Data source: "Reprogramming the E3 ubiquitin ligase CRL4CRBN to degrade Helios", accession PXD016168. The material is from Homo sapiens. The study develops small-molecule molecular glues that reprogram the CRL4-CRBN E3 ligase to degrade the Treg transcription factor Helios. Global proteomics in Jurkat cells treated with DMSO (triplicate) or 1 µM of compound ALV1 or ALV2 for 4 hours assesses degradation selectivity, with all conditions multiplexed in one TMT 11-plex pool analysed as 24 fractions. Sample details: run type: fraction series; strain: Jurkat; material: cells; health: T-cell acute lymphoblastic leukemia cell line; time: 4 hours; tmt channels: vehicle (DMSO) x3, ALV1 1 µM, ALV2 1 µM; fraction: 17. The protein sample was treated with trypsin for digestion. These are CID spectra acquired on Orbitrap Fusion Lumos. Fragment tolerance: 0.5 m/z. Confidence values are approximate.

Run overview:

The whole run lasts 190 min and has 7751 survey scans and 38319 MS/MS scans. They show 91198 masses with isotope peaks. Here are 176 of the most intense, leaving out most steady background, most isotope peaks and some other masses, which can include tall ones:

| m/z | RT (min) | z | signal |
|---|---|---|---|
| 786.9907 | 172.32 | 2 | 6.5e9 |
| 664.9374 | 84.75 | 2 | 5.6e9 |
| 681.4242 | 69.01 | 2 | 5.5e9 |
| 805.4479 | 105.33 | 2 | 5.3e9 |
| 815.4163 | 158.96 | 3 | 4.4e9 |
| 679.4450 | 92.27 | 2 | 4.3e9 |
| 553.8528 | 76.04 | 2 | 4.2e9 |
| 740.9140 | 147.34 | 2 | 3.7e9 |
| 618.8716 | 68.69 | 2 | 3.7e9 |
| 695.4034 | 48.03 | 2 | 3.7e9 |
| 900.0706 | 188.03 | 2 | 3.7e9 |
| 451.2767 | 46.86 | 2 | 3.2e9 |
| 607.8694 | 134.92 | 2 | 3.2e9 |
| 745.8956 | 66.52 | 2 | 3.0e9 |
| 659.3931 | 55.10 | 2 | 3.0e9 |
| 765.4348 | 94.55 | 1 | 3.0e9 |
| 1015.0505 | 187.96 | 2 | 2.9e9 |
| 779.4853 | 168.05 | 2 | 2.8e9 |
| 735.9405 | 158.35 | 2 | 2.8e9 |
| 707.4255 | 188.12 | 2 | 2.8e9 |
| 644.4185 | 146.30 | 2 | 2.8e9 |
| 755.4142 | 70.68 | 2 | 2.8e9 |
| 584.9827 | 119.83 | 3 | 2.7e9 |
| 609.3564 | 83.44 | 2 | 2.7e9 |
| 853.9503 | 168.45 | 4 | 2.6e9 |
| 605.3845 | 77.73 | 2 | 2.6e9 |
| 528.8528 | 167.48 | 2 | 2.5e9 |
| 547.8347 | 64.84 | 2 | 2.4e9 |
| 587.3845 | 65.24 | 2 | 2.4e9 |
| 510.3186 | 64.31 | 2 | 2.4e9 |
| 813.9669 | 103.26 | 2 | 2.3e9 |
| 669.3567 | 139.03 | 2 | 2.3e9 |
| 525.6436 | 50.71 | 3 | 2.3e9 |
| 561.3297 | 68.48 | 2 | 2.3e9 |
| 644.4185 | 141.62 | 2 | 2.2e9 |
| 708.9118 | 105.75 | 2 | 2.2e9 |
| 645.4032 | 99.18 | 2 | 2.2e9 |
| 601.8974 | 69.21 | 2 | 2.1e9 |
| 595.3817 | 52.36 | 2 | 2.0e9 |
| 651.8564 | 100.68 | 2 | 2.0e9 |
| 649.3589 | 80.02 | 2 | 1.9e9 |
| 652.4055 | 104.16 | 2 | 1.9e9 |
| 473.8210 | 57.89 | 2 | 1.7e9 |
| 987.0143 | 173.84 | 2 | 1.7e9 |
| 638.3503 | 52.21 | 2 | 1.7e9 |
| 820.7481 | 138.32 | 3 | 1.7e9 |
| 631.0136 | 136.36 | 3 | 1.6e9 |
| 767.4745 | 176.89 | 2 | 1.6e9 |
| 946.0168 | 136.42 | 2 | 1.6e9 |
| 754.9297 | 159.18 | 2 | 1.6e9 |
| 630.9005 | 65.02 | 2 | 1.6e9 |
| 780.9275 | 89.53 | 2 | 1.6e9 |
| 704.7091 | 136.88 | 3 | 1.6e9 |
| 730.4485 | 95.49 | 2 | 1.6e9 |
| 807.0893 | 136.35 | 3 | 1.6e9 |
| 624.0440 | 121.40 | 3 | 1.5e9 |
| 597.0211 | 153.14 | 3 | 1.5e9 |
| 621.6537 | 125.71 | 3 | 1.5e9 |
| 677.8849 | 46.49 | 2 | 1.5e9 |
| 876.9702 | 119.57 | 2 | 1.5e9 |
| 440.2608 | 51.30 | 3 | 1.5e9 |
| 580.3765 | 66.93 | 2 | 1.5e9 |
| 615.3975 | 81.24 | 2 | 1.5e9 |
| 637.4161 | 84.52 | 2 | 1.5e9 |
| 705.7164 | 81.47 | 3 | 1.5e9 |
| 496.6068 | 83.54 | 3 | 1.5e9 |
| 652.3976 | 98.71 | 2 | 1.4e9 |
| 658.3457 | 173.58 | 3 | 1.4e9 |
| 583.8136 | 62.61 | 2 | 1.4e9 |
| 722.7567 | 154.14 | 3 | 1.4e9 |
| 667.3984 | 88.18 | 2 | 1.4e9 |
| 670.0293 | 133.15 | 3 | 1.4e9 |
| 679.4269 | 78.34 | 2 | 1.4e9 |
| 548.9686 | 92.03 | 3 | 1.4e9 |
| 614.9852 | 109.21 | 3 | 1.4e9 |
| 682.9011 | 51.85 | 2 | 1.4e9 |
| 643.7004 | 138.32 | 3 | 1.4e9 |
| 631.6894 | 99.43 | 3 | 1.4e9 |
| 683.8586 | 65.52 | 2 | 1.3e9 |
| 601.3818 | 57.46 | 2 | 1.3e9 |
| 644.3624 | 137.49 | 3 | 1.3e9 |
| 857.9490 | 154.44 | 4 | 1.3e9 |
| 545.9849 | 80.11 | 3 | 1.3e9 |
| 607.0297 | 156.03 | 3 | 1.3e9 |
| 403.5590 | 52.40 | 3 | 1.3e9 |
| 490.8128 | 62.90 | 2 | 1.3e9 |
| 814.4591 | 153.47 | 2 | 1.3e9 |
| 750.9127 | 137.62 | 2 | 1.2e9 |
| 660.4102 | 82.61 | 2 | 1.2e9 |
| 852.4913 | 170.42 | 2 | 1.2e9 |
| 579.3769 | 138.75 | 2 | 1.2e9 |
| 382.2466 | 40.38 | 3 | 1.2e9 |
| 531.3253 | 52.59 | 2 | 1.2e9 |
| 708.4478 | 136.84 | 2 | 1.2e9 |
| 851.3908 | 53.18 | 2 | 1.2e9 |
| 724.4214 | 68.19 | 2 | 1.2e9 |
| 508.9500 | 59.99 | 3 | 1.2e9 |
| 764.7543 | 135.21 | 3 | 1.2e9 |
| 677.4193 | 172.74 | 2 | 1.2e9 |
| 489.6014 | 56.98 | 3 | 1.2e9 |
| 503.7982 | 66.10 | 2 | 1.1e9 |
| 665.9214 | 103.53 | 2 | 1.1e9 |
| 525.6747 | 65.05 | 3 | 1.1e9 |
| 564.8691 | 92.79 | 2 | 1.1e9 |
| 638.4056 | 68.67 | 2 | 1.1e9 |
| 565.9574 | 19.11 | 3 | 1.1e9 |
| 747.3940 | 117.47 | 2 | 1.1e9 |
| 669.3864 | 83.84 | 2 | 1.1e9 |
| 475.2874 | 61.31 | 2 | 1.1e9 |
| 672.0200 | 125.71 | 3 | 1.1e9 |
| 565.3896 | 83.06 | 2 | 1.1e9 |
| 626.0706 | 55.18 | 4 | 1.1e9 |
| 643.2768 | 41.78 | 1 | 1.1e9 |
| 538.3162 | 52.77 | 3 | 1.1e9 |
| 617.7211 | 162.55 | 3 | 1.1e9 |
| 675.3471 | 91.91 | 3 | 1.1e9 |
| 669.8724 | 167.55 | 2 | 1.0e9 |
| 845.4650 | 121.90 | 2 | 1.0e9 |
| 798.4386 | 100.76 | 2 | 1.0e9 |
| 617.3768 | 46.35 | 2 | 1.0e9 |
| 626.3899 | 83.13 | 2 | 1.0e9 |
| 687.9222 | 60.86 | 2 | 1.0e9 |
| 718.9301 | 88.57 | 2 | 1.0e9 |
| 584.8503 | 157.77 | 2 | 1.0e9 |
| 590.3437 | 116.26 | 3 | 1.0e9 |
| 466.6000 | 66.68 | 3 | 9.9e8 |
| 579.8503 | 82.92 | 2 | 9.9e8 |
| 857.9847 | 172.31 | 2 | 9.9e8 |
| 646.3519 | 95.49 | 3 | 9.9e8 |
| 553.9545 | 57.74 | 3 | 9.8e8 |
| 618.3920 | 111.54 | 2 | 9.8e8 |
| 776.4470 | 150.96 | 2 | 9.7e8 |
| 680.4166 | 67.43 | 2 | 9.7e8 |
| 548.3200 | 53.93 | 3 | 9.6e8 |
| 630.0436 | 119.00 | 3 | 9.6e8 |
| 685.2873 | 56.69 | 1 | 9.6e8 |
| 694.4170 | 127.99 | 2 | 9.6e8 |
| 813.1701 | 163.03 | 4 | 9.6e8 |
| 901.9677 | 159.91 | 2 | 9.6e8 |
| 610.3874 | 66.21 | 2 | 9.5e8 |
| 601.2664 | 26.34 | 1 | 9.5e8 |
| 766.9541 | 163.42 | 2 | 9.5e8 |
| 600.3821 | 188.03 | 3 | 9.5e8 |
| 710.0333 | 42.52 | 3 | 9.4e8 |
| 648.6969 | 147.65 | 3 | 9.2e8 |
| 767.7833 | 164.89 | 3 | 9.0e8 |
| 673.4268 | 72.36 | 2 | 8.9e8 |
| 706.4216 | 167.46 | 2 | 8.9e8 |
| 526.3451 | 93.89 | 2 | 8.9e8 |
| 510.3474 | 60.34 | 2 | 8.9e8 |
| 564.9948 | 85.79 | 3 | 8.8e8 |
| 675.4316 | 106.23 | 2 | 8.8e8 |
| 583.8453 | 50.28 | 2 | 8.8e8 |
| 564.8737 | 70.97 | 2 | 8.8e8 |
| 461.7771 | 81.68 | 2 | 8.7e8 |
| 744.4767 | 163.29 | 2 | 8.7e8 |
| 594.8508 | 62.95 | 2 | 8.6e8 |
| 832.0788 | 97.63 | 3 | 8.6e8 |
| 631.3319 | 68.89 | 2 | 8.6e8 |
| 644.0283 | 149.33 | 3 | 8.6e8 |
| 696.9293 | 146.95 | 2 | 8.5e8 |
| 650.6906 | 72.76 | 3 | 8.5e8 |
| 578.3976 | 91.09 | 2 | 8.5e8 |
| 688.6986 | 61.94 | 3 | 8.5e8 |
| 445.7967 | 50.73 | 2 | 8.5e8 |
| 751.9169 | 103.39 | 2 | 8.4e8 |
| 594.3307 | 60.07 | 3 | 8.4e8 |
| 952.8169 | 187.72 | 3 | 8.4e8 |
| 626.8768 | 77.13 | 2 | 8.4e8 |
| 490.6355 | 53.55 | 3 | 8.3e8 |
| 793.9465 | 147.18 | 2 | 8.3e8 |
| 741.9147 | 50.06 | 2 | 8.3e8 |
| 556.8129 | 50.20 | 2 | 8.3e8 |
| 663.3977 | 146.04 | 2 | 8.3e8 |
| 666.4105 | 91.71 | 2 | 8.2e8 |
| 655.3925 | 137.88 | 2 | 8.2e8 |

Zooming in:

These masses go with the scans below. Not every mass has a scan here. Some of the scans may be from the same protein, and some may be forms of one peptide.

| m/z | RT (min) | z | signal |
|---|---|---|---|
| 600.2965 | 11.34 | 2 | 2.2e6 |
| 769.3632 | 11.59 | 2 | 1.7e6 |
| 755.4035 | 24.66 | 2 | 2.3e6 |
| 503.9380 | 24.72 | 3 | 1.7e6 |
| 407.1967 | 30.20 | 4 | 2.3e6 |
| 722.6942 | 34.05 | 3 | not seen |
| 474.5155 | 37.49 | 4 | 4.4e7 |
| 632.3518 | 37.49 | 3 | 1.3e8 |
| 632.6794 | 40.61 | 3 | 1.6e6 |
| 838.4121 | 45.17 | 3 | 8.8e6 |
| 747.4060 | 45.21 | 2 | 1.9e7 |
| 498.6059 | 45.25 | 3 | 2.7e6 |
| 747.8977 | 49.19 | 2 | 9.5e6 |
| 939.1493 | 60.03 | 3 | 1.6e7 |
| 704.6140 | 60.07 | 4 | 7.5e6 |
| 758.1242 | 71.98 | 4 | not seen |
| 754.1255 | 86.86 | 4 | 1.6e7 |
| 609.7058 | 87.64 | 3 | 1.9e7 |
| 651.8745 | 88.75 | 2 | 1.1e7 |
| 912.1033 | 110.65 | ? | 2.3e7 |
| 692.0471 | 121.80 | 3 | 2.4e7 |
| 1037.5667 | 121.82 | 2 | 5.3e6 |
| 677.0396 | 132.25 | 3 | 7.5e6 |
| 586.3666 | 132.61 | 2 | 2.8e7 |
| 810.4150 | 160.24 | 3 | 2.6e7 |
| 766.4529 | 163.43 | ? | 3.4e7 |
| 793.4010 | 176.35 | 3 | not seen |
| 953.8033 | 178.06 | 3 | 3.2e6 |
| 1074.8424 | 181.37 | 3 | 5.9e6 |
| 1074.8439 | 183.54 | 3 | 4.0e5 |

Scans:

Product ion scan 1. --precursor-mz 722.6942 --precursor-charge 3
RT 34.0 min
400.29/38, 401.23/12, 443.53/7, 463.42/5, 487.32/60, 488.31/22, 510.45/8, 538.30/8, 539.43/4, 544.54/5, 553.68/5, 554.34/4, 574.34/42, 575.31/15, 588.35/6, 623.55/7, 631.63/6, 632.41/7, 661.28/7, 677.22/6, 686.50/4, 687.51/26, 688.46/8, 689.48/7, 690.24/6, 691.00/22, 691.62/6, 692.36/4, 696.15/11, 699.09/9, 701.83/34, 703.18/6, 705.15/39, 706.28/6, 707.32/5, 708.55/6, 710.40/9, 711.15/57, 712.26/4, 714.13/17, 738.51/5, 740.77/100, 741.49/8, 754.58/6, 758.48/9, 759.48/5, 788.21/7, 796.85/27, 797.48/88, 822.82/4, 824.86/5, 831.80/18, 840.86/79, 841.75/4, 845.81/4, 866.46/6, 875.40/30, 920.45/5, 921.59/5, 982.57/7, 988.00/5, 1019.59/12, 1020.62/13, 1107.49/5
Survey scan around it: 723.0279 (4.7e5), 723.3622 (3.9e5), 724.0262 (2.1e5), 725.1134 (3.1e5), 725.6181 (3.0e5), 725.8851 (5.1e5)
First choice: (tmt)-NVSTC(cam)EVSSSQAISSPQR
Conf.: 99%
Marked peaks:
* 400.29 = y3
* 401.23 = y3 isotope
* 487.32 = y4
* 488.31 = y4 isotope
* 510.45 = b7^2+
* 574.34 = y5
* 575.31 = y5 isotope
* 687.51 = y6
* 696.15 = b11-H2O^2+
* 705.15 = b11^2+
* 740.77 = b12^2+
* 741.49 = y7-NH3
* 758.48 = y7
* 759.48 = y7 isotope
* 796.85 = b13^2+
* 840.86 = b14^2+
* 920.45 = b6
* 1019.59 = b7

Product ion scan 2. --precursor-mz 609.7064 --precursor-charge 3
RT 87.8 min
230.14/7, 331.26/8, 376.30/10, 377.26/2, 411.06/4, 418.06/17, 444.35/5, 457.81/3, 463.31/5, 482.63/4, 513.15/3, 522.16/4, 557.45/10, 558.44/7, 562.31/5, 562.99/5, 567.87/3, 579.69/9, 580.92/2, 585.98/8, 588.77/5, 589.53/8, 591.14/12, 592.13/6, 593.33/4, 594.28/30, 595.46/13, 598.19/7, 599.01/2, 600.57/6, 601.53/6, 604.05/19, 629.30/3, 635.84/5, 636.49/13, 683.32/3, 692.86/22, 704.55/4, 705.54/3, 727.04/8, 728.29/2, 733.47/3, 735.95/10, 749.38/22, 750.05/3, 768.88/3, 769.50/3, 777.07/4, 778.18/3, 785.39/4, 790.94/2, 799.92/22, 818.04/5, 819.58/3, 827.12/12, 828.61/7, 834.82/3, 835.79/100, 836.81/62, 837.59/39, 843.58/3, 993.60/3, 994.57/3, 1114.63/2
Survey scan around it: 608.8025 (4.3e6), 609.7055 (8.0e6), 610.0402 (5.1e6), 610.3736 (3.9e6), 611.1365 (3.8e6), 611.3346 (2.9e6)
First choice: (tmt)-TIIFC(cam)ETK(tmt)K(tmt)
Conf.: 99%
Marked peaks:
* 331.26 = b1
* 376.30 = y1
* 377.26 = y1 isotope
* 418.06 = y3^2+
* 444.35 = b2
* 557.45 = b3
* 562.31 = y5^2+
* 604.05 = parent-H2O^3+
* 692.86 = y7^2+
* 704.55 = b4
* 733.47 = y2
* 749.38 = y8^2+
* 993.60 = b6

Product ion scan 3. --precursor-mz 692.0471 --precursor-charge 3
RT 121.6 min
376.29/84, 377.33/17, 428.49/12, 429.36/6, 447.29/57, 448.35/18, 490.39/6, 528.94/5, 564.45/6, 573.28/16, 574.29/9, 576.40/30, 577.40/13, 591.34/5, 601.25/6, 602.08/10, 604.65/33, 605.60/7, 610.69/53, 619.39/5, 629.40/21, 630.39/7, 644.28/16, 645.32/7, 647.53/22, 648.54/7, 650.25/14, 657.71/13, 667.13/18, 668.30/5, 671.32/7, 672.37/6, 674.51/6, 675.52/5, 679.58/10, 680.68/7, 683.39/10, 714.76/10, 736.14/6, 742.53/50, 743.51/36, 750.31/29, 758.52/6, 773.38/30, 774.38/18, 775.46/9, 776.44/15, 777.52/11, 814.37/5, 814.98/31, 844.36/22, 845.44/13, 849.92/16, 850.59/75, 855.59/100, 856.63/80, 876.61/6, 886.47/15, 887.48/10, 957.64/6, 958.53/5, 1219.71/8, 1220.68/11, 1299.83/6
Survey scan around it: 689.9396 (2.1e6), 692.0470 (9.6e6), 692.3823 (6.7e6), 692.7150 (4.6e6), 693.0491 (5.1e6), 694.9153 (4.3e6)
First choice: (tmt)-NDAVILPSC(cam)VEAEAK(tmt)
Conf.: 99%
Marked peaks:
* 376.29 = y1
* 377.33 = y1 isotope
* 428.49 = b6^2+
* 447.29 = y2
* 448.35 = y2 isotope
* 576.40 = y3
* 577.40 = y3 isotope
* 591.34 = b9-H2O^2+
* 610.69 = y9^2+
* 629.40 = b4
* 647.53 = y4
* 648.54 = y4 isotope
* 650.25 = b10^2+
* 667.13 = y10^2+
* 714.76 = b11^2+ or y11-H2O^2+
* 742.53 = b5
* 750.31 = b12^2+
* 758.52 = y5-H2O
* 773.38 = y12^2+
* 776.44 = y5
* 814.37 = b13^2+
* 849.92 = b14^2+
* 855.59 = b6
* 1219.71 = y9

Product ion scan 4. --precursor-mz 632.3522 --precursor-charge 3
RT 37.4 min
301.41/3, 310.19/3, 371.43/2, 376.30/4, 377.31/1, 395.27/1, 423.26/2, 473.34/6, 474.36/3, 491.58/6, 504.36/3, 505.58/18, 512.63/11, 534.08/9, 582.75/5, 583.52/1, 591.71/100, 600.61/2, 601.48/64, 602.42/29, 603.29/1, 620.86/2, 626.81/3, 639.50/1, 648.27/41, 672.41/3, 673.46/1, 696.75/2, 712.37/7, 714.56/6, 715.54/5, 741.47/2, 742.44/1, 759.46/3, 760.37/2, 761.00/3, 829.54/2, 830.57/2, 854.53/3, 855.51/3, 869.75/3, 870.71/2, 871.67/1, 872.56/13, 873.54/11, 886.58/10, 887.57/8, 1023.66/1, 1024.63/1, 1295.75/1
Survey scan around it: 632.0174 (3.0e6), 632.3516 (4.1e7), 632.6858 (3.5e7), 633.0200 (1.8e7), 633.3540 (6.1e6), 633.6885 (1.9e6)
First choice: (tmt)-QDAQSLHGDIPQK(tmt)
Conf.: 99%
Marked peaks:
* 301.41 = y3^2+
* 376.30 = y1
* 377.31 = y1 isotope
* 473.34 = b2
* 504.36 = y2
* 505.58 = b7^2+
* 512.63 = y7^2+
* 534.08 = b8^2+
* 591.71 = b9^2+
* 601.48 = y3
* 602.42 = y3 isotope
* 648.27 = b10^2+
* 672.41 = b4
* 673.46 = b4 isotope
* 714.56 = y4
* 759.46 = b5
* 829.54 = y5
* 854.53 = b6-H2O
* 872.56 = b6
* 886.58 = y6
* 1023.66 = y7

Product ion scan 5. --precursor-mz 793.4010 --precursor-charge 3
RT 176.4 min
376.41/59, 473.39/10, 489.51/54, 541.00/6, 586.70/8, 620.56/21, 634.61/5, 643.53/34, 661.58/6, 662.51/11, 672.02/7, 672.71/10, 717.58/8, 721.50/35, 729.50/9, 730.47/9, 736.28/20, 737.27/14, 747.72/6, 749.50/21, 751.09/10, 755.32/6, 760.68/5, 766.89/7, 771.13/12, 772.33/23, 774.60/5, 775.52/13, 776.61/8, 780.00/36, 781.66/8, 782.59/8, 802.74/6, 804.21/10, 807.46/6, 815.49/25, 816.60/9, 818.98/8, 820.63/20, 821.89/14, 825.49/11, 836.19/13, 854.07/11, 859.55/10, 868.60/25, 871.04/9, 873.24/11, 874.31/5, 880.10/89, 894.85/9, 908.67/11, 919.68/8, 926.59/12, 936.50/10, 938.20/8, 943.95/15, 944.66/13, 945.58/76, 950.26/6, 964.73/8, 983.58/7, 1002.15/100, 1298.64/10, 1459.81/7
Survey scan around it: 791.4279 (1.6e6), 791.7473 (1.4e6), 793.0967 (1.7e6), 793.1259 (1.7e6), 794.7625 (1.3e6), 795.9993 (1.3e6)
First choice: (tmt)-DSTEYTGPESYVAEMIK(tmt)
Conf.: 99%
Marked peaks:
* 376.41 = y1
* 489.51 = y2
* 541.00 = b8^2+
* 620.56 = y3
* 662.51 = b4
* 721.50 = b11-H2O^2+
* 730.47 = b11^2+
* 749.50 = y4
* 771.13 = b12-H2O^2+
* 780.00 = b12^2+
* 802.74 = y5-H2O
* 807.46 = b5-H2O
* 815.49 = b13^2+
* 820.63 = y5
* 825.49 = b5
* 871.04 = b14-H2O^2+
* 880.10 = b14^2+
* 919.68 = y6
* 926.59 = b6
* 936.50 = b15-H2O^2+
* 945.58 = b15^2+
* 983.58 = b7
* 1002.15 = b16^2+
* 1459.81 = b11

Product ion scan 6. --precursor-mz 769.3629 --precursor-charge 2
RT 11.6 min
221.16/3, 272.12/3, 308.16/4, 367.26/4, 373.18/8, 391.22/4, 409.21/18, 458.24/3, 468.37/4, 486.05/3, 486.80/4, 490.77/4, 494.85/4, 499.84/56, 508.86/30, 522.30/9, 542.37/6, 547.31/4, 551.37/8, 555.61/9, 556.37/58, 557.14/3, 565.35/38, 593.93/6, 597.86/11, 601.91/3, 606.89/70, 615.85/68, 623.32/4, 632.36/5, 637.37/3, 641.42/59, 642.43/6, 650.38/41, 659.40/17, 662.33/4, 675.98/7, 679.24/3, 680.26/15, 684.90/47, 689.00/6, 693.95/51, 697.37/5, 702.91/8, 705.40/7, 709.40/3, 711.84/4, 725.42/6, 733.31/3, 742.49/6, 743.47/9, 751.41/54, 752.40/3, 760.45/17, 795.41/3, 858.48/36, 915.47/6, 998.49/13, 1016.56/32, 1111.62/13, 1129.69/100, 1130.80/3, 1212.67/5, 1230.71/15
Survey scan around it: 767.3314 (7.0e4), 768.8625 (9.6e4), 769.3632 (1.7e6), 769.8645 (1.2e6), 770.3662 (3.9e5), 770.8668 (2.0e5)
First choice: (tmt)-HTSSTDGTITSSD
Conf.: 99%
Marked peaks:
* 221.16 = y2
* 308.16 = y3
* 367.26 = b1
* 391.22 = y4-H2O
* 409.21 = y4
* 468.37 = b2
* 508.86 = b8^2+
* 522.30 = y5
* 565.35 = b9^2+
* 615.85 = b10^2+
* 623.32 = y6
* 642.43 = b4
* 659.40 = b11^2+
* 662.33 = y7-H2O
* 680.26 = y7
* 725.42 = b5-H2O
* 743.47 = b5
* 760.45 = parent-H2O^2+
* 795.41 = y8
* 858.48 = b6
* 915.47 = b7
* 998.49 = b8-H2O
* 1016.56 = b8
* 1111.62 = b9-H2O
* 1129.69 = b9
* 1130.80 = b9 isotope
* 1212.67 = b10-H2O
* 1230.71 = b10

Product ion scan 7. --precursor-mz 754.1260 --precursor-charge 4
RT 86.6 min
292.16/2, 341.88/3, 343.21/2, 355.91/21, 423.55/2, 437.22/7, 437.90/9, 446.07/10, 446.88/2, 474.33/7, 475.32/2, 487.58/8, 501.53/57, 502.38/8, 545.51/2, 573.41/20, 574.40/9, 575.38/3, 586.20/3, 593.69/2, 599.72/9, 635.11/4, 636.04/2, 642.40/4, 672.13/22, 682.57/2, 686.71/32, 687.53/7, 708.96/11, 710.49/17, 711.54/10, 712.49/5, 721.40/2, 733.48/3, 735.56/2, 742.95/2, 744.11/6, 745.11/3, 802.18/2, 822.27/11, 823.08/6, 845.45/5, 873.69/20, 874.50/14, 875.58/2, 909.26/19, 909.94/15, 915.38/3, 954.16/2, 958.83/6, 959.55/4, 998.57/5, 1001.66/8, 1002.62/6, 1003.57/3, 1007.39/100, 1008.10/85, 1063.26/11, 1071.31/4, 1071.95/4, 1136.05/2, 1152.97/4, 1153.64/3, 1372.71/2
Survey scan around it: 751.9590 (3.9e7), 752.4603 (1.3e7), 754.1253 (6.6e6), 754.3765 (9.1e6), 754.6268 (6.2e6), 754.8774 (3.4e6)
First choice: (tmt)-LMVHYQPVAGSDDWGSTPTEQGRPR
Conf.: 99%
Marked peaks:
* 355.91 = b4^2+
* 474.33 = b2
* 475.32 = b2 isotope
* 501.53 = b6^2+
* 545.51 = a3
* 573.41 = b3
* 574.40 = b3 isotope
* 599.72 = b8^2+
* 635.11 = b9^2+
* 672.13 = y19^3+
* 686.71 = y12^2+
* 710.49 = b4
* 711.54 = b4 isotope
* 744.11 = y13^2+
* 822.27 = b13^2+
* 873.69 = y16^2+ or b5
* 909.26 = y17^2+
* 958.83 = y18^2+
* 1001.66 = b6
* 1002.62 = b6 isotope
* 1007.39 = y19^2+
* 1071.31 = y20^2+

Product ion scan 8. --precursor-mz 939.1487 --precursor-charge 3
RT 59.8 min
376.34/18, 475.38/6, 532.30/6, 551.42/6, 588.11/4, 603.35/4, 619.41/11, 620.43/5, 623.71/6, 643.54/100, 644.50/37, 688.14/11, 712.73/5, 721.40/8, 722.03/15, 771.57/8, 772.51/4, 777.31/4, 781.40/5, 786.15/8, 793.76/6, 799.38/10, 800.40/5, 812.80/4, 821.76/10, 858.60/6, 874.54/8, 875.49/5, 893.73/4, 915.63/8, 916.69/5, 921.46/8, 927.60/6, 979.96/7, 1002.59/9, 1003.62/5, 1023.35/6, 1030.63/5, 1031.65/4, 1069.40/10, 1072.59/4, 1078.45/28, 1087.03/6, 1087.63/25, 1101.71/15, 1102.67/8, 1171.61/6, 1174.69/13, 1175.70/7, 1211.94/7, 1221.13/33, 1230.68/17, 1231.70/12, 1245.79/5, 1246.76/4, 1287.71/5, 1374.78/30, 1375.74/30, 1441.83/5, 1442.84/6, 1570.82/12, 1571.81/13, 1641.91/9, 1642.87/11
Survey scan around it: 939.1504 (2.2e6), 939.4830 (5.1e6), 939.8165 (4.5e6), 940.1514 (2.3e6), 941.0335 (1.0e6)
First choice: (tmt)-AC(cam)ASPSAQVEGSPVAGSDGSQPAVK(tmt)
Conf.: 99%
Marked peaks:
* 376.34 = y1
* 475.38 = y2
* 532.30 = b3
* 588.11 = y10^2+
* 619.41 = b4
* 620.43 = b4 isotope
* 643.54 = y4
* 644.50 = y4 isotope
* 688.14 = b12^2+
* 721.40 = y13^2+
* 771.57 = y5
* 772.51 = y5 isotope
* 786.15 = b14^2+
* 793.76 = y15^2+
* 821.76 = b15^2+
* 858.60 = y6
* 874.54 = b7
* 875.49 = b7 isotope
* 893.73 = b17^2+
* 915.63 = y7
* 916.69 = y7 isotope
* 1002.59 = b8
* 1003.62 = b8 isotope
* 1030.63 = y8
* 1031.65 = y8 isotope
* 1087.03 = b21^2+
* 1101.71 = b9
* 1102.67 = b9 isotope
* 1174.69 = y10
* 1175.70 = y10 isotope
* 1230.68 = b10
* 1231.70 = b10 isotope
* 1245.79 = y11
* 1246.76 = y11 isotope
* 1287.71 = b11
* 1374.78 = b12
* 1375.74 = b12 isotope
* 1441.83 = y13
* 1570.82 = b14
* 1571.81 = b14 isotope
* 1641.91 = b15
* 1642.87 = b15 isotope

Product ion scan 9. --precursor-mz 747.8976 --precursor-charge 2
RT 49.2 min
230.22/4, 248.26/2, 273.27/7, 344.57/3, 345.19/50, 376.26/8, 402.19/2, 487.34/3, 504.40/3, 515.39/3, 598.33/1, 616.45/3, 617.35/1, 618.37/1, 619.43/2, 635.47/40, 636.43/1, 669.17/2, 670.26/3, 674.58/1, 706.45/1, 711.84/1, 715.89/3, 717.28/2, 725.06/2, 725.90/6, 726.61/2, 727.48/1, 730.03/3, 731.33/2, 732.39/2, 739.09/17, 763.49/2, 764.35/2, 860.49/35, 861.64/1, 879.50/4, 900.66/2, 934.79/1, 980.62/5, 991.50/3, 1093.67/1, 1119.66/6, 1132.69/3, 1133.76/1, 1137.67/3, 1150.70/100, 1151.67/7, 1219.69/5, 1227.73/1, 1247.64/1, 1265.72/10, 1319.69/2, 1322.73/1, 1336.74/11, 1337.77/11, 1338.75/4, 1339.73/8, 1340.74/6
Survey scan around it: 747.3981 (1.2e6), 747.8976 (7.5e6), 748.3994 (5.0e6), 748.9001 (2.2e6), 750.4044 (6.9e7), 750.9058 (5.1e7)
First choice: (tmt)-N(deam)GLTEDMQK(tmt)
Conf.: 98%
Marked peaks:
* 345.19 = b1
* 376.26 = y1
* 504.40 = y2
* 515.39 = b3
* 616.45 = b4
* 635.47 = y3
* 636.43 = y3 isotope
* 739.09 = parent-H2O^2+
* 860.49 = b6
* 879.50 = y5
* 980.62 = y6
* 991.50 = b7
* 1119.66 = b8
* 1132.69 = y8-H2O
* 1133.76 = y8-H2O isotope
* 1150.70 = y8
* 1151.67 = y8 isotope

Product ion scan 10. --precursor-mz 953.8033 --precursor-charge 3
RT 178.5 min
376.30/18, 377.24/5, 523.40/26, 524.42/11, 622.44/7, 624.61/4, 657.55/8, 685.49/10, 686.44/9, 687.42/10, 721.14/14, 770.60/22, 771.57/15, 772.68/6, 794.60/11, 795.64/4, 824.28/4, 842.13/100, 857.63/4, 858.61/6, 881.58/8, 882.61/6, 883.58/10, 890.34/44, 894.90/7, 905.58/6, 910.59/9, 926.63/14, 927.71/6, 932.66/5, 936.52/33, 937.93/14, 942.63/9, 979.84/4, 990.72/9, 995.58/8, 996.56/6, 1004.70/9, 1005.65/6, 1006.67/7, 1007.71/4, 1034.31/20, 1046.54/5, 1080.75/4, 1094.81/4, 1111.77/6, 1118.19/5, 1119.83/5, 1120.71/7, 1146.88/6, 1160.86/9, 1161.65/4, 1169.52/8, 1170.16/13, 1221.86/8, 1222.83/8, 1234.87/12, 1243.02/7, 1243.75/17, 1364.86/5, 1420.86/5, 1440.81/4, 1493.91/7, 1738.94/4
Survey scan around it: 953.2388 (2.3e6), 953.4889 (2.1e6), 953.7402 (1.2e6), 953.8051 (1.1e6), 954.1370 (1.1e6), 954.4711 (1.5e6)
First choice: (tmt)-VTNIISFDDEEDEQNSGDVFK(tmt)
Conf.: 99%
Marked peaks:
* 376.30 = y1
* 377.24 = y1 isotope
* 523.40 = y2
* 524.42 = y2 isotope
* 622.44 = y3
* 657.55 = b4
* 770.60 = b5
* 794.60 = y5
* 857.63 = b6
* 881.58 = y6
* 995.58 = y7
* 996.56 = y7 isotope
* 1004.70 = b7
* 1005.65 = b7 isotope
* 1234.87 = b9

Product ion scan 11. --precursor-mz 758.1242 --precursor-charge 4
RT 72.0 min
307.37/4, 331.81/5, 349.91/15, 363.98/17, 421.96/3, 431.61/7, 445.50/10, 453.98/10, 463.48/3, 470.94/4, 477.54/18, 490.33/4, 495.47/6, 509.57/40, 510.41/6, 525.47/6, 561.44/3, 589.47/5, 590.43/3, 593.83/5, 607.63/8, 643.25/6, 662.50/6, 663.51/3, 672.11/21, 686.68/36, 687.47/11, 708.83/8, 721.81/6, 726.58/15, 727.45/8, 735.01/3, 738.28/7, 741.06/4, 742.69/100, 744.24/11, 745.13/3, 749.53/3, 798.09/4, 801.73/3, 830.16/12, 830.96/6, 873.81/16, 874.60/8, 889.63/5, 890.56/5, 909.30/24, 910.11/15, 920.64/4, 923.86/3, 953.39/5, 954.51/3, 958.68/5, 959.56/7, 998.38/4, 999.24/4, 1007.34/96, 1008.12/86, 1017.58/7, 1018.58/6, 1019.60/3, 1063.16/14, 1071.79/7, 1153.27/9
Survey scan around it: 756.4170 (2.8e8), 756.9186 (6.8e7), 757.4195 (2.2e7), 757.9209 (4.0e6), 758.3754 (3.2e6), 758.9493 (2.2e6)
Compared with scan 7, this peptide measures about 15.99 Da heavier. Recurring here: scan 7's y12^2+, y13^2+, y17^2+, y18^2+ and y19^2+. Shifted by that mass, divided by the ion's charge: that scan's b2 to 490.33, b3 to 589.47, b4 to 726.58, b4^2+ to 363.98, b6 to 1017.58.
First choice: (tmt)-LM(ox)VHYQPVAGSDDWGSTPTEQGRPR
Conf.: 99%
Marked peaks:
* 363.98 = b4^2+
* 445.50 = b5^2+
* 490.33 = b2
* 509.57 = b6^2+
* 561.44 = a3
* 589.47 = b3
* 686.68 = y12^2+
* 726.58 = b4
* 727.45 = b4 isotope
* 742.69 = y6
* 744.24 = y13^2+
* 830.16 = b13^2+
* 873.81 = y16^2+
* 889.63 = b5
* 909.30 = y17^2+
* 958.68 = y18^2+
* 1007.34 = y19^2+
* 1017.58 = b6

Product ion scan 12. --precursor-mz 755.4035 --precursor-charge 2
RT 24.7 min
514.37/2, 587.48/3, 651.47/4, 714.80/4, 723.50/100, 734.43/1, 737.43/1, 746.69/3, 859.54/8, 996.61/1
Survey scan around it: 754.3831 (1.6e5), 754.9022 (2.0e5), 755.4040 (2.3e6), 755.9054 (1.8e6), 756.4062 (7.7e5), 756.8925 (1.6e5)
First choice: (tmt)-NGLTEDM(ox)QK(tmt)
Conf.: 90%
Marked peaks:
* 514.37 = b3
* 587.48 = a4
* 651.47 = y3
* 746.69 = parent-H2O^2+
* 859.54 = b6

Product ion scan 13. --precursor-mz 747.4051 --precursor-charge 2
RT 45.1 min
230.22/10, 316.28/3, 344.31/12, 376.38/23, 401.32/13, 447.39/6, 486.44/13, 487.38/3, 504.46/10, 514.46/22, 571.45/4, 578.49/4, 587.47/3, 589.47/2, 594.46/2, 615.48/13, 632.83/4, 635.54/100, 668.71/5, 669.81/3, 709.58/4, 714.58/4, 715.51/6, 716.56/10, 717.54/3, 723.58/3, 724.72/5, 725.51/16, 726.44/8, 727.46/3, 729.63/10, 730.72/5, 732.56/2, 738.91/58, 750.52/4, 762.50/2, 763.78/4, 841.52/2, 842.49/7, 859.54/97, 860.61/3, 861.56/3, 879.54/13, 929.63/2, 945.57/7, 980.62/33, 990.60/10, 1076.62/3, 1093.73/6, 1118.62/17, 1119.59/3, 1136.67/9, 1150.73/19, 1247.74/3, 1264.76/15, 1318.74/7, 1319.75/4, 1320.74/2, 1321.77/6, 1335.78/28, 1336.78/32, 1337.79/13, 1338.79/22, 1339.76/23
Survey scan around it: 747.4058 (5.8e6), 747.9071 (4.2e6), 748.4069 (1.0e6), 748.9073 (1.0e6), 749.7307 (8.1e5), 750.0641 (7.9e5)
Against scan 9, the neutral mass is about 0.99 Da lighter. Shared peaks include that scan's y1, y2, y3, y5, y6 and y8.
First choice: (tmt)-NGLTEDMQK(tmt)
Conf.: 99%
Marked peaks:
* 316.28 = a1
* 344.31 = b1
* 376.38 = y1
* 401.32 = b2
* 486.44 = a3 or y2-H2O
* 504.46 = y2
* 514.46 = b3
* 587.47 = a4
* 615.48 = b4
* 635.54 = y3
* 716.56 = a5
* 732.56 = y4-H2O
* 750.52 = y4
* 841.52 = b6-H2O
* 842.49 = b6-NH3
* 859.54 = b6
* 860.61 = b6 isotope
* 861.56 = y5-H2O
* 879.54 = y5
* 980.62 = y6
* 990.60 = b7
* 1076.62 = y7-NH3
* 1093.73 = y7
* 1118.62 = b8
* 1119.59 = b8 isotope
* 1150.73 = y8

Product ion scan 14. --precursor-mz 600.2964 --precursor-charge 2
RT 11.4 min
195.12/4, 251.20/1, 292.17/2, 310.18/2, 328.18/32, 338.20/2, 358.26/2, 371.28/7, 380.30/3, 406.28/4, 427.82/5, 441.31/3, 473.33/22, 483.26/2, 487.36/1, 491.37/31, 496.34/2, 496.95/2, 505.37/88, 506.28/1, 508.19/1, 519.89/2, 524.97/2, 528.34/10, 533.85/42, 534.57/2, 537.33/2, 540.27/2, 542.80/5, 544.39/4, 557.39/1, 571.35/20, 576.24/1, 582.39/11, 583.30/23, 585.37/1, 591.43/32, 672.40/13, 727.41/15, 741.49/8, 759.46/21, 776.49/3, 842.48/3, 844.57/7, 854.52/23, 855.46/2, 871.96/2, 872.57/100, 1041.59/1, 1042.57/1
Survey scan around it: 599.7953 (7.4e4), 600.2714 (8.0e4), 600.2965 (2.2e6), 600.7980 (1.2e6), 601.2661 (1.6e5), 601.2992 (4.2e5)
Against scan 4, this peptide measures about 695.46 Da lighter. Shared peaks include scan 4's b2, b4, b5, b6, b7^2+ and b8^2+. Shifted by that mass: that scan's y7 to 328.18 (y3 here).
First choice: (tmt)-QDAQSLHGD
Conf.: 99%
Marked peaks:
* 310.18 = y3-H2O
* 328.18 = y3
* 358.26 = b1
* 441.31 = y4
* 473.33 = b2
* 505.37 = b7^2+
* 528.34 = y5
* 533.85 = b8^2+
* 544.39 = b3
* 591.43 = parent-H2O^2+
* 672.40 = b4
* 727.41 = y7
* 741.49 = b5-H2O
* 759.46 = b5
* 842.48 = y8
* 844.57 = a6
* 854.52 = b6-H2O
* 872.57 = b6

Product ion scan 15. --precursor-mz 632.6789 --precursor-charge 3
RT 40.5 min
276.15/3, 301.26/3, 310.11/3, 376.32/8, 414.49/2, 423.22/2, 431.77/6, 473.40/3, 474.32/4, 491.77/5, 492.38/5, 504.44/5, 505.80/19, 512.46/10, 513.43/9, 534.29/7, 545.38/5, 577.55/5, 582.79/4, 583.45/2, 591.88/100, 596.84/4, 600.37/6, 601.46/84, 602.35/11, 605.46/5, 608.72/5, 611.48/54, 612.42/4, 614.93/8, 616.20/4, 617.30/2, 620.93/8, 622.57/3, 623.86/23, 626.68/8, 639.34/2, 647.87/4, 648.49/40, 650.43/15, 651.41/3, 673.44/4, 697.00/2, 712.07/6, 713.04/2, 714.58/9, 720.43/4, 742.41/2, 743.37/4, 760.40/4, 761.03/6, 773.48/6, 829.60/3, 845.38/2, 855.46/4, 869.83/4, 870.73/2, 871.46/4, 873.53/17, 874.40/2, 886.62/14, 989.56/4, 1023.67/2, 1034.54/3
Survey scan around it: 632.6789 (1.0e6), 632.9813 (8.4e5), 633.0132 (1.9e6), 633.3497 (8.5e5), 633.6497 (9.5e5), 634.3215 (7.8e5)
Compared with scan 4, the neutral mass is about 0.98 Da heavier. Recurring here: that scan's y1, y2, y3, y4, y5, y6, y7 and y7^2+.
First choice: (tmt)-Q(deam)DAQSLHGDIPQK(tmt)
Conf.: 90%
Runners-up: (tmt)-QDAQ(deam)SLHGDIPQK(tmt) (confidence 5%)
Marked peaks (top candidate):
* 376.32 = y1
* 474.32 = b2
* 504.44 = y2
* 505.80 = b7^2+
* 512.46 = y7^2+
* 534.29 = b8^2+
* 545.38 = b3
* 591.88 = b9^2+
* 601.46 = y3
* 602.35 = y3 isotope
* 648.49 = b10^2+
* 673.44 = b4
* 697.00 = b11^2+
* 712.07 = y11^2+
* 714.58 = y4
* 742.41 = b5-H2O
* 743.37 = b5-NH3
* 760.40 = b5
* 829.60 = y5
* 855.46 = b6-H2O
* 873.53 = b6
* 874.40 = b6 isotope
* 886.62 = y6
* 1023.67 = y7

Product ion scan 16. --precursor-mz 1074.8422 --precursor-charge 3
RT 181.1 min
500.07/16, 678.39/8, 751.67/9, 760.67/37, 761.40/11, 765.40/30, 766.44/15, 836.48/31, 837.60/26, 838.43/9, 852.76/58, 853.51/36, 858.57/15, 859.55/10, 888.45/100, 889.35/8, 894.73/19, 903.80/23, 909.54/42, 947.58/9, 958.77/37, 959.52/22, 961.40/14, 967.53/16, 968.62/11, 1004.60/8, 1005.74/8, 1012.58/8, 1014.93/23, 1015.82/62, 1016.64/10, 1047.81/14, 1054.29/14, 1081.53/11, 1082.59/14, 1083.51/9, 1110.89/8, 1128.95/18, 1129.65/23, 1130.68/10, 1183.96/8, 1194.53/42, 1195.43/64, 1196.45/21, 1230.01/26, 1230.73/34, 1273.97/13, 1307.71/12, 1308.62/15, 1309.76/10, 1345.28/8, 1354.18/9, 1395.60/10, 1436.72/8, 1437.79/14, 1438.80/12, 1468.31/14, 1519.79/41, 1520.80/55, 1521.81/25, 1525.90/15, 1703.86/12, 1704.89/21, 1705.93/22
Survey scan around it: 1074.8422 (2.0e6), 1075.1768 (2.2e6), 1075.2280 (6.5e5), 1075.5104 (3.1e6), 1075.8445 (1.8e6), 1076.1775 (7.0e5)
Compared with scan 6, the neutral mass is about 1684.79 Da heavier. The peaks in common include that scan's b6, b9 and b10.
First choice: (tmt)-HTSSTDGTITSSDPGLEILNMASC(cam)DLDR
Conf.: 99%
Marked peaks:
* 678.39 = y5
* 760.67 = b13^2+
* 765.40 = y6
* 766.44 = y6 isotope
* 836.48 = y7
* 852.76 = y15^2+
* 858.57 = b6
* 859.55 = b6 isotope
* 958.77 = b17^2+
* 967.53 = y8
* 968.62 = y8 isotope
* 1014.93 = b18^2+
* 1047.81 = y19^2+
* 1081.53 = y9
* 1128.95 = b20^2+
* 1129.65 = b9
* 1130.68 = b9 isotope
* 1194.53 = y10
* 1230.01 = b22^2+
* 1230.73 = b10
* 1307.71 = y11
* 1436.72 = y12
* 1519.79 = b13
* 1703.86 = y15

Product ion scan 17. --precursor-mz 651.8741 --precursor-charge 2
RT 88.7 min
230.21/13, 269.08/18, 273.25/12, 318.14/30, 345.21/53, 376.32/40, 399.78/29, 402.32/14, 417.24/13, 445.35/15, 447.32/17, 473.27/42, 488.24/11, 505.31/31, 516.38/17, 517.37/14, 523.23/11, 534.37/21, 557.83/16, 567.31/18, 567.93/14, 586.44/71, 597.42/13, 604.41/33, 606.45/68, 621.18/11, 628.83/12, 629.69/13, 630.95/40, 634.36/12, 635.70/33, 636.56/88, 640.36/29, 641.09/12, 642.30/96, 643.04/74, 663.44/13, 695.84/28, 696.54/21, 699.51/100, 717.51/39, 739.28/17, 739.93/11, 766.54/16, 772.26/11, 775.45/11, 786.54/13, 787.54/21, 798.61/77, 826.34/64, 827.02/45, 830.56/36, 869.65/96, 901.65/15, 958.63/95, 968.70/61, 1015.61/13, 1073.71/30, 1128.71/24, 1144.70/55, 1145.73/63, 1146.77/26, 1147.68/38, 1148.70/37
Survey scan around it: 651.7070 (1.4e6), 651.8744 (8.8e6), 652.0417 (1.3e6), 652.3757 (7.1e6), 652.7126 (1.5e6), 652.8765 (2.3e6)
First choice: (tmt)-DGALLVAVC(cam)R
Conf.: 99%
Marked peaks:
* 345.21 = b1
* 402.32 = b2
* 417.24 = y3-NH3
* 445.35 = a3
* 473.27 = b3
* 488.24 = y4-NH3
* 505.31 = y4
* 586.44 = b4
* 604.41 = y5
* 643.04 = parent-H2O^2+
* 699.51 = b5
* 717.51 = y6
* 798.61 = b6
* 830.56 = y7
* 869.65 = b7
* 901.65 = y8
* 958.63 = y9
* 968.70 = b8
* 1128.71 = b9

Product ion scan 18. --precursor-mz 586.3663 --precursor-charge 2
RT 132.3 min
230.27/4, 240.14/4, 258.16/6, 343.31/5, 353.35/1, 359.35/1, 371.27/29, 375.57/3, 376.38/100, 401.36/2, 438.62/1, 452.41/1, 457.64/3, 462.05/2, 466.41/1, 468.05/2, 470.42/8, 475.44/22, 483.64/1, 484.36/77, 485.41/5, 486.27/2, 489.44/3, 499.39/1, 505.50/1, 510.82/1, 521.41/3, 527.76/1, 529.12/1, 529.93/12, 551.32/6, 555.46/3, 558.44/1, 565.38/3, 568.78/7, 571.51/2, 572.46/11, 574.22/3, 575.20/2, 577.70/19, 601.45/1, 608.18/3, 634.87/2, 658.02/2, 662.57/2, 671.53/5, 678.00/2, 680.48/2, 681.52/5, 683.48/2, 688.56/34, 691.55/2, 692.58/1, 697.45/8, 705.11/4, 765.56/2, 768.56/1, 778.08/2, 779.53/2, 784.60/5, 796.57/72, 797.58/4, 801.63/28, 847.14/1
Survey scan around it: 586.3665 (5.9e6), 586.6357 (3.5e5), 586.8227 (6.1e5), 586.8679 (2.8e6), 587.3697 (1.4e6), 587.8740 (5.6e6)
First choice: (ac)-ASGILVNVK(tmt)
Conf.: 99%
Marked peaks:
* 230.27 = a3
* 240.14 = b3-H2O
* 258.16 = b3
* 343.31 = a4
* 371.27 = b4
* 376.38 = y1
* 401.36 = y5^2+
* 475.44 = y2
* 484.36 = b5
* 485.41 = b5 isotope
* 529.93 = y8^2+
* 555.46 = a6
* 565.38 = b6-H2O
* 571.51 = y3-H2O
* 572.46 = y3-NH3
* 577.70 = parent-H2O^2+
* 671.53 = y4-NH3
* 688.56 = y4
* 697.45 = b7
* 779.53 = b8-NH3
* 784.60 = y5-NH3
* 796.57 = b8
* 797.58 = b8 isotope
* 801.63 = y5

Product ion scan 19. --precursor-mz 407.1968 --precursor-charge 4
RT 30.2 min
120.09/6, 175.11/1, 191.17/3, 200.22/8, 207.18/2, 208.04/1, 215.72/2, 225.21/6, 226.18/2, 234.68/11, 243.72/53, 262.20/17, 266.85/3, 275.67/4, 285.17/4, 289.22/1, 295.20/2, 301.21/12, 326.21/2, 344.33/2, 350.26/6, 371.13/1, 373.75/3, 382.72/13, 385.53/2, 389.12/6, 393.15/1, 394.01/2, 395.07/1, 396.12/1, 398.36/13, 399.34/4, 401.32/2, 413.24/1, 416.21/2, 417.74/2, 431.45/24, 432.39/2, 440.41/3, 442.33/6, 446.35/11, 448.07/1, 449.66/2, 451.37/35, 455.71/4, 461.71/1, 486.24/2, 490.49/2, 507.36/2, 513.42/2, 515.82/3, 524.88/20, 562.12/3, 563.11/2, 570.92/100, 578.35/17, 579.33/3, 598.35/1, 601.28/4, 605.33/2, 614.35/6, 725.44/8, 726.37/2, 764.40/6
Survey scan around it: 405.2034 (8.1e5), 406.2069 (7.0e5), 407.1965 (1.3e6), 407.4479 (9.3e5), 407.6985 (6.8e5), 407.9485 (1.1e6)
First choice: (tmt)-NSFFHYDSHSR
Conf.: 99%
Marked peaks:
* 120.09 = imm. F
* 200.22 = y3^2+
* 243.72 = y4^2+
* 262.20 = y2
* 301.21 = y5^2+
* 344.33 = b1
* 373.75 = y6-H2O^2+
* 382.72 = y6^2+
* 431.45 = b2 or b5^2+
* 451.37 = y7^2+
* 524.88 = y8^2+
* 570.92 = b7^2+
* 578.35 = b3
* 579.33 = b3 isotope
* 601.28 = y5
* 614.35 = b8^2+
* 725.44 = b4
* 726.37 = b4 isotope
* 764.40 = y6

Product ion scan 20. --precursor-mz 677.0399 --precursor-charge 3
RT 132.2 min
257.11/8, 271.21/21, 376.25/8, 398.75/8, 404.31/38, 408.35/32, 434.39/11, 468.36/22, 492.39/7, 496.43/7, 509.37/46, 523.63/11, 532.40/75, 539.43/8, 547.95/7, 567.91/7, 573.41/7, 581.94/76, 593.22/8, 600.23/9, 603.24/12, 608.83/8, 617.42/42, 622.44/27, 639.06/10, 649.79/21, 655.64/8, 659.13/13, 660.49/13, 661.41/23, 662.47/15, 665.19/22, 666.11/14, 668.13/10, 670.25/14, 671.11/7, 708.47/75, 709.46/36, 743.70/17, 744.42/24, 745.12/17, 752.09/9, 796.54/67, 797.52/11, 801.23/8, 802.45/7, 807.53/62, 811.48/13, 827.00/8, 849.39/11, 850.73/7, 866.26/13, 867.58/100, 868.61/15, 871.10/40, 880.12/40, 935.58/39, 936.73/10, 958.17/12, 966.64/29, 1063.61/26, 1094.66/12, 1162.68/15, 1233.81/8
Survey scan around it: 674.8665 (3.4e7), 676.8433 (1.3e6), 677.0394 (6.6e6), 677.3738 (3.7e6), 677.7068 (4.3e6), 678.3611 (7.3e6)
First choice: (tmt)-M(ox)TPNSTGEVPSPIPK(tmt)
Conf.: 60%
Marked peaks:
* 376.25 = y1
* 434.39 = y6^2+
* 532.40 = b8^2+
* 539.43 = y8-H2O^2+
* 567.91 = y9-H2O^2+
* 581.94 = b9^2+
* 661.41 = a4
* 827.00 = y14^2+
* 850.73 = y6-NH3
* 867.58 = y6
* 868.61 = y6 isotope
* 966.64 = y7
* 1063.61 = b8
* 1162.68 = b9

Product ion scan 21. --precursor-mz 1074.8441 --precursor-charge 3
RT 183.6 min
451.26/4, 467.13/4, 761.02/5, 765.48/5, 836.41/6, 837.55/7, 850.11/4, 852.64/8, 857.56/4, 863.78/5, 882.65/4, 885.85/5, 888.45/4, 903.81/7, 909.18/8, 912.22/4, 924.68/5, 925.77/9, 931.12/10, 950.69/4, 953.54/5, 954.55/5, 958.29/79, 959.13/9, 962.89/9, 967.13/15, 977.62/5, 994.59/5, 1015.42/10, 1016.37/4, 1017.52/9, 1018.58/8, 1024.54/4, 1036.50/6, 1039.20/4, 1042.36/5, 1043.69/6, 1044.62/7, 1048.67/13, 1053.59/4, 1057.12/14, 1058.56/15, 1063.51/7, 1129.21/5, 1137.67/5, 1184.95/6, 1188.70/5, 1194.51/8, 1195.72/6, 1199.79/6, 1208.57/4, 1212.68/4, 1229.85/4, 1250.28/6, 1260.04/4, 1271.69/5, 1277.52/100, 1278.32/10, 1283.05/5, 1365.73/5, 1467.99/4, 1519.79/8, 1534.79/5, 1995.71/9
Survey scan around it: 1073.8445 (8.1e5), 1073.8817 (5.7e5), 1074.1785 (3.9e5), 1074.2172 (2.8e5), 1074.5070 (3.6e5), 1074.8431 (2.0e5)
Same precursor as scan 16, but 3 min later. Recurring here: that scan's b17^2+, b18^2+, b22^2+, y6, y7, y8, y10 and y15^2+.
First choice: (tmt)-HTSSTDGTITSSDPGLEILNMASC(cam)DLDR
Conf.: 90%
Marked peaks:
* 765.48 = y6
* 836.41 = y7
* 837.55 = b15^2+
* 852.64 = y15^2+
* 953.54 = y17^2+
* 958.29 = b17^2+
* 967.13 = y8
* 1015.42 = b18^2+
* 1063.51 = y9-H2O
* 1194.51 = y10
* 1212.68 = b10-H2O
* 1229.85 = b22^2+
* 1519.79 = b13

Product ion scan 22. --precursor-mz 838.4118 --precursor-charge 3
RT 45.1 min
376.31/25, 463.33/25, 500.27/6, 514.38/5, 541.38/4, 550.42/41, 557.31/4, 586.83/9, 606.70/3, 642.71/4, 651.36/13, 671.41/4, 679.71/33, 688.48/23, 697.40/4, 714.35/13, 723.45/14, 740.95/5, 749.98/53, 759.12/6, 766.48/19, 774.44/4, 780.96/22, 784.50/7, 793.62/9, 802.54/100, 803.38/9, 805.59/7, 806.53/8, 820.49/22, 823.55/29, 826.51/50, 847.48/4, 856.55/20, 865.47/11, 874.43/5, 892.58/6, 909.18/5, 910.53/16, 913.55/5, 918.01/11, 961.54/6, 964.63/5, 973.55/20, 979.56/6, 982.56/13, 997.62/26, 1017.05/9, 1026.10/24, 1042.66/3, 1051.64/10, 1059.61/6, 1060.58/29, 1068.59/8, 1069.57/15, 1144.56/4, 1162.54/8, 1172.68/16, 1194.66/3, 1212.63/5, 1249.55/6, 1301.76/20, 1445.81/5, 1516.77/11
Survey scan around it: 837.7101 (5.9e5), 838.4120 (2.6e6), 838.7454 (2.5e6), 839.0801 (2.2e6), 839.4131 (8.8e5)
First choice: (tmt)-GNSSLNPC(cam)LEGSASSGSESSK(tmt)
Conf.: 99%
Marked peaks:
* 376.31 = y1
* 463.33 = y2
* 550.42 = y3
* 557.31 = b4-H2O
* 651.36 = b10^2+
* 679.71 = b11^2+ or y4
* 688.48 = b5
* 714.35 = b12-H2O^2+
* 723.45 = b12^2+
* 749.98 = b13-H2O^2+
* 759.12 = b13^2+
* 766.48 = y5
* 784.50 = b6-H2O
* 793.62 = b14-H2O^2+
* 802.54 = b6 or b14^2+
* 805.59 = y6-H2O
* 806.53 = y6-NH3
* 823.55 = y6
* 847.48 = y15-H2O^2+
* 856.55 = y15^2+
* 865.47 = b16-H2O^2+
* 874.43 = b16^2+
* 892.58 = y7-H2O
* 909.18 = b17-H2O^2+
* 910.53 = y7
* 913.55 = y16^2+
* 918.01 = b17^2+
* 973.55 = b18-H2O^2+
* 979.56 = y8-H2O
* 982.56 = b18^2+
* 997.62 = y8
* 1017.05 = b19-H2O^2+
* 1026.10 = b19^2+
* 1042.66 = b8-NH3
* 1051.64 = y9-NH3
* 1059.61 = b8
* 1060.58 = b20-H2O^2+
* 1068.59 = y9
* 1069.57 = b20^2+
* 1172.68 = b9
* 1194.66 = y11-H2O
* 1212.63 = y11
* 1301.76 = b10
* 1445.81 = b12
* 1516.77 = b13

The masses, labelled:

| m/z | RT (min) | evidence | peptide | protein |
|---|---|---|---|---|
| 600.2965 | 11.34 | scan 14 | (tmt)-QDAQSLHGD | DDX21 |
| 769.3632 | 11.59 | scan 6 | (tmt)-HTSSTDGTITSSD | IRAG2 |
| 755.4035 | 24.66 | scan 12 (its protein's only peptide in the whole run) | (tmt)-NGLTEDM(ox)QK(tmt) | CXorf38 (rests on one peptide) |
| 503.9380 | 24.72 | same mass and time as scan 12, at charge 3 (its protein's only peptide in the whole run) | (tmt)-NGLTEDM(ox)QK(tmt) | CXorf38 (rests on one peptide) |
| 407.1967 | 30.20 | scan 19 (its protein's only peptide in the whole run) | (tmt)-NSFFHYDSHSR | SENP8 (rests on one peptide) |
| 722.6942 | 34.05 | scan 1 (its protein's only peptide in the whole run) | (tmt)-NVSTC(cam)EVSSSQAISSPQR | HIPK2 (rests on one peptide) |
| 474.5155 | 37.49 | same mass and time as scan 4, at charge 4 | (tmt)-QDAQSLHGDIPQK(tmt) | DDX21 |
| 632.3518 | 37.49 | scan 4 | (tmt)-QDAQSLHGDIPQK(tmt) | DDX21 |
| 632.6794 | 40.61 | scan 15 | (tmt)-Q(deam)DAQSLHGDIPQK(tmt) (site uncertain) | DDX21 |
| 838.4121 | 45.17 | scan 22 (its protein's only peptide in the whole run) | (tmt)-GNSSLNPC(cam)LEGSASSGSESSK(tmt) | MTHFR (rests on one peptide) |
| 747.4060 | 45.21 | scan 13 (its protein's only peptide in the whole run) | (tmt)-NGLTEDMQK(tmt) | CXorf38 (rests on one peptide) |
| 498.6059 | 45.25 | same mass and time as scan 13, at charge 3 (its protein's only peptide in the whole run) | (tmt)-NGLTEDMQK(tmt) | CXorf38 (rests on one peptide) |
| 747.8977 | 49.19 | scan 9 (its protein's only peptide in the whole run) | (tmt)-N(deam)GLTEDMQK(tmt) | CXorf38 (rests on one peptide) |
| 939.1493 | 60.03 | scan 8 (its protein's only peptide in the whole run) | (tmt)-AC(cam)ASPSAQVEGSPVAGSDGSQPAVK(tmt) | LRWD1 (rests on one peptide) |
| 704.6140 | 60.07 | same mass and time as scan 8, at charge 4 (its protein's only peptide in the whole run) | (tmt)-AC(cam)ASPSAQVEGSPVAGSDGSQPAVK(tmt) | LRWD1 (rests on one peptide) |
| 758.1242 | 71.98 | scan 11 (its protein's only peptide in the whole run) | (tmt)-LM(ox)VHYQPVAGSDDWGSTPTEQGRPR | DDHD2 (rests on one peptide) |
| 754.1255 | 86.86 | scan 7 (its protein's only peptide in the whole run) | (tmt)-LMVHYQPVAGSDDWGSTPTEQGRPR | DDHD2 (rests on one peptide) |
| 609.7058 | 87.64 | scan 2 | (tmt)-TIIFC(cam)ETK(tmt)K(tmt) | DDX21 |
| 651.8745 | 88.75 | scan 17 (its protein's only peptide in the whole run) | (tmt)-DGALLVAVC(cam)R | BRIP1 (rests on one peptide) |
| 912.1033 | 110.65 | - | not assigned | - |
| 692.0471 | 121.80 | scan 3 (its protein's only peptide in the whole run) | (tmt)-NDAVILPSC(cam)VEAEAK(tmt) | MORC3 (rests on one peptide) |
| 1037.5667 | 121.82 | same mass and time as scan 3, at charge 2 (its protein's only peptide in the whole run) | (tmt)-NDAVILPSC(cam)VEAEAK(tmt) | MORC3 (rests on one peptide) |
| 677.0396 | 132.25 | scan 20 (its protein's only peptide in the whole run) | (tmt)-M(ox)TPNSTGEVPSPIPK(tmt) (uncertain) | GPBAR1, if the peptide is right (rests on one peptide) |
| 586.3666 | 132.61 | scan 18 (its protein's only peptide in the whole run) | (ac)-ASGILVNVK(tmt) | TRIM5 (rests on one peptide) |
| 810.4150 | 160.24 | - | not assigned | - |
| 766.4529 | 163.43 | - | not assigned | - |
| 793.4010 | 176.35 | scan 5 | (tmt)-DSTEYTGPESYVAEMIK(tmt) | ITPR1 |
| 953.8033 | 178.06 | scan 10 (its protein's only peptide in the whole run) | (tmt)-VTNIISFDDEEDEQNSGDVFK(tmt) | SNX29 (rests on one peptide) |
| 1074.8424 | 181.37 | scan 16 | (tmt)-HTSSTDGTITSSDPGLEILNMASC(cam)DLDR | IRAG2 |
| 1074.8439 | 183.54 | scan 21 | (tmt)-HTSSTDGTITSSDPGLEILNMASC(cam)DLDR | IRAG2 |

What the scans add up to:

- Scans 2, 4, 14 and 15: 3 peptides of Nucleolar RNA helicase 2 (DDX21, Q9NR30). These scans cover residues 441-449 and 462-474 of its 783 residues.
- Scans 6, 16 and 21: 2 peptides of Inositol 1,4,5-triphosphate receptor associated 2 (IRAG2, Q12912). These scans cover residues 90-117 of its 555 residues.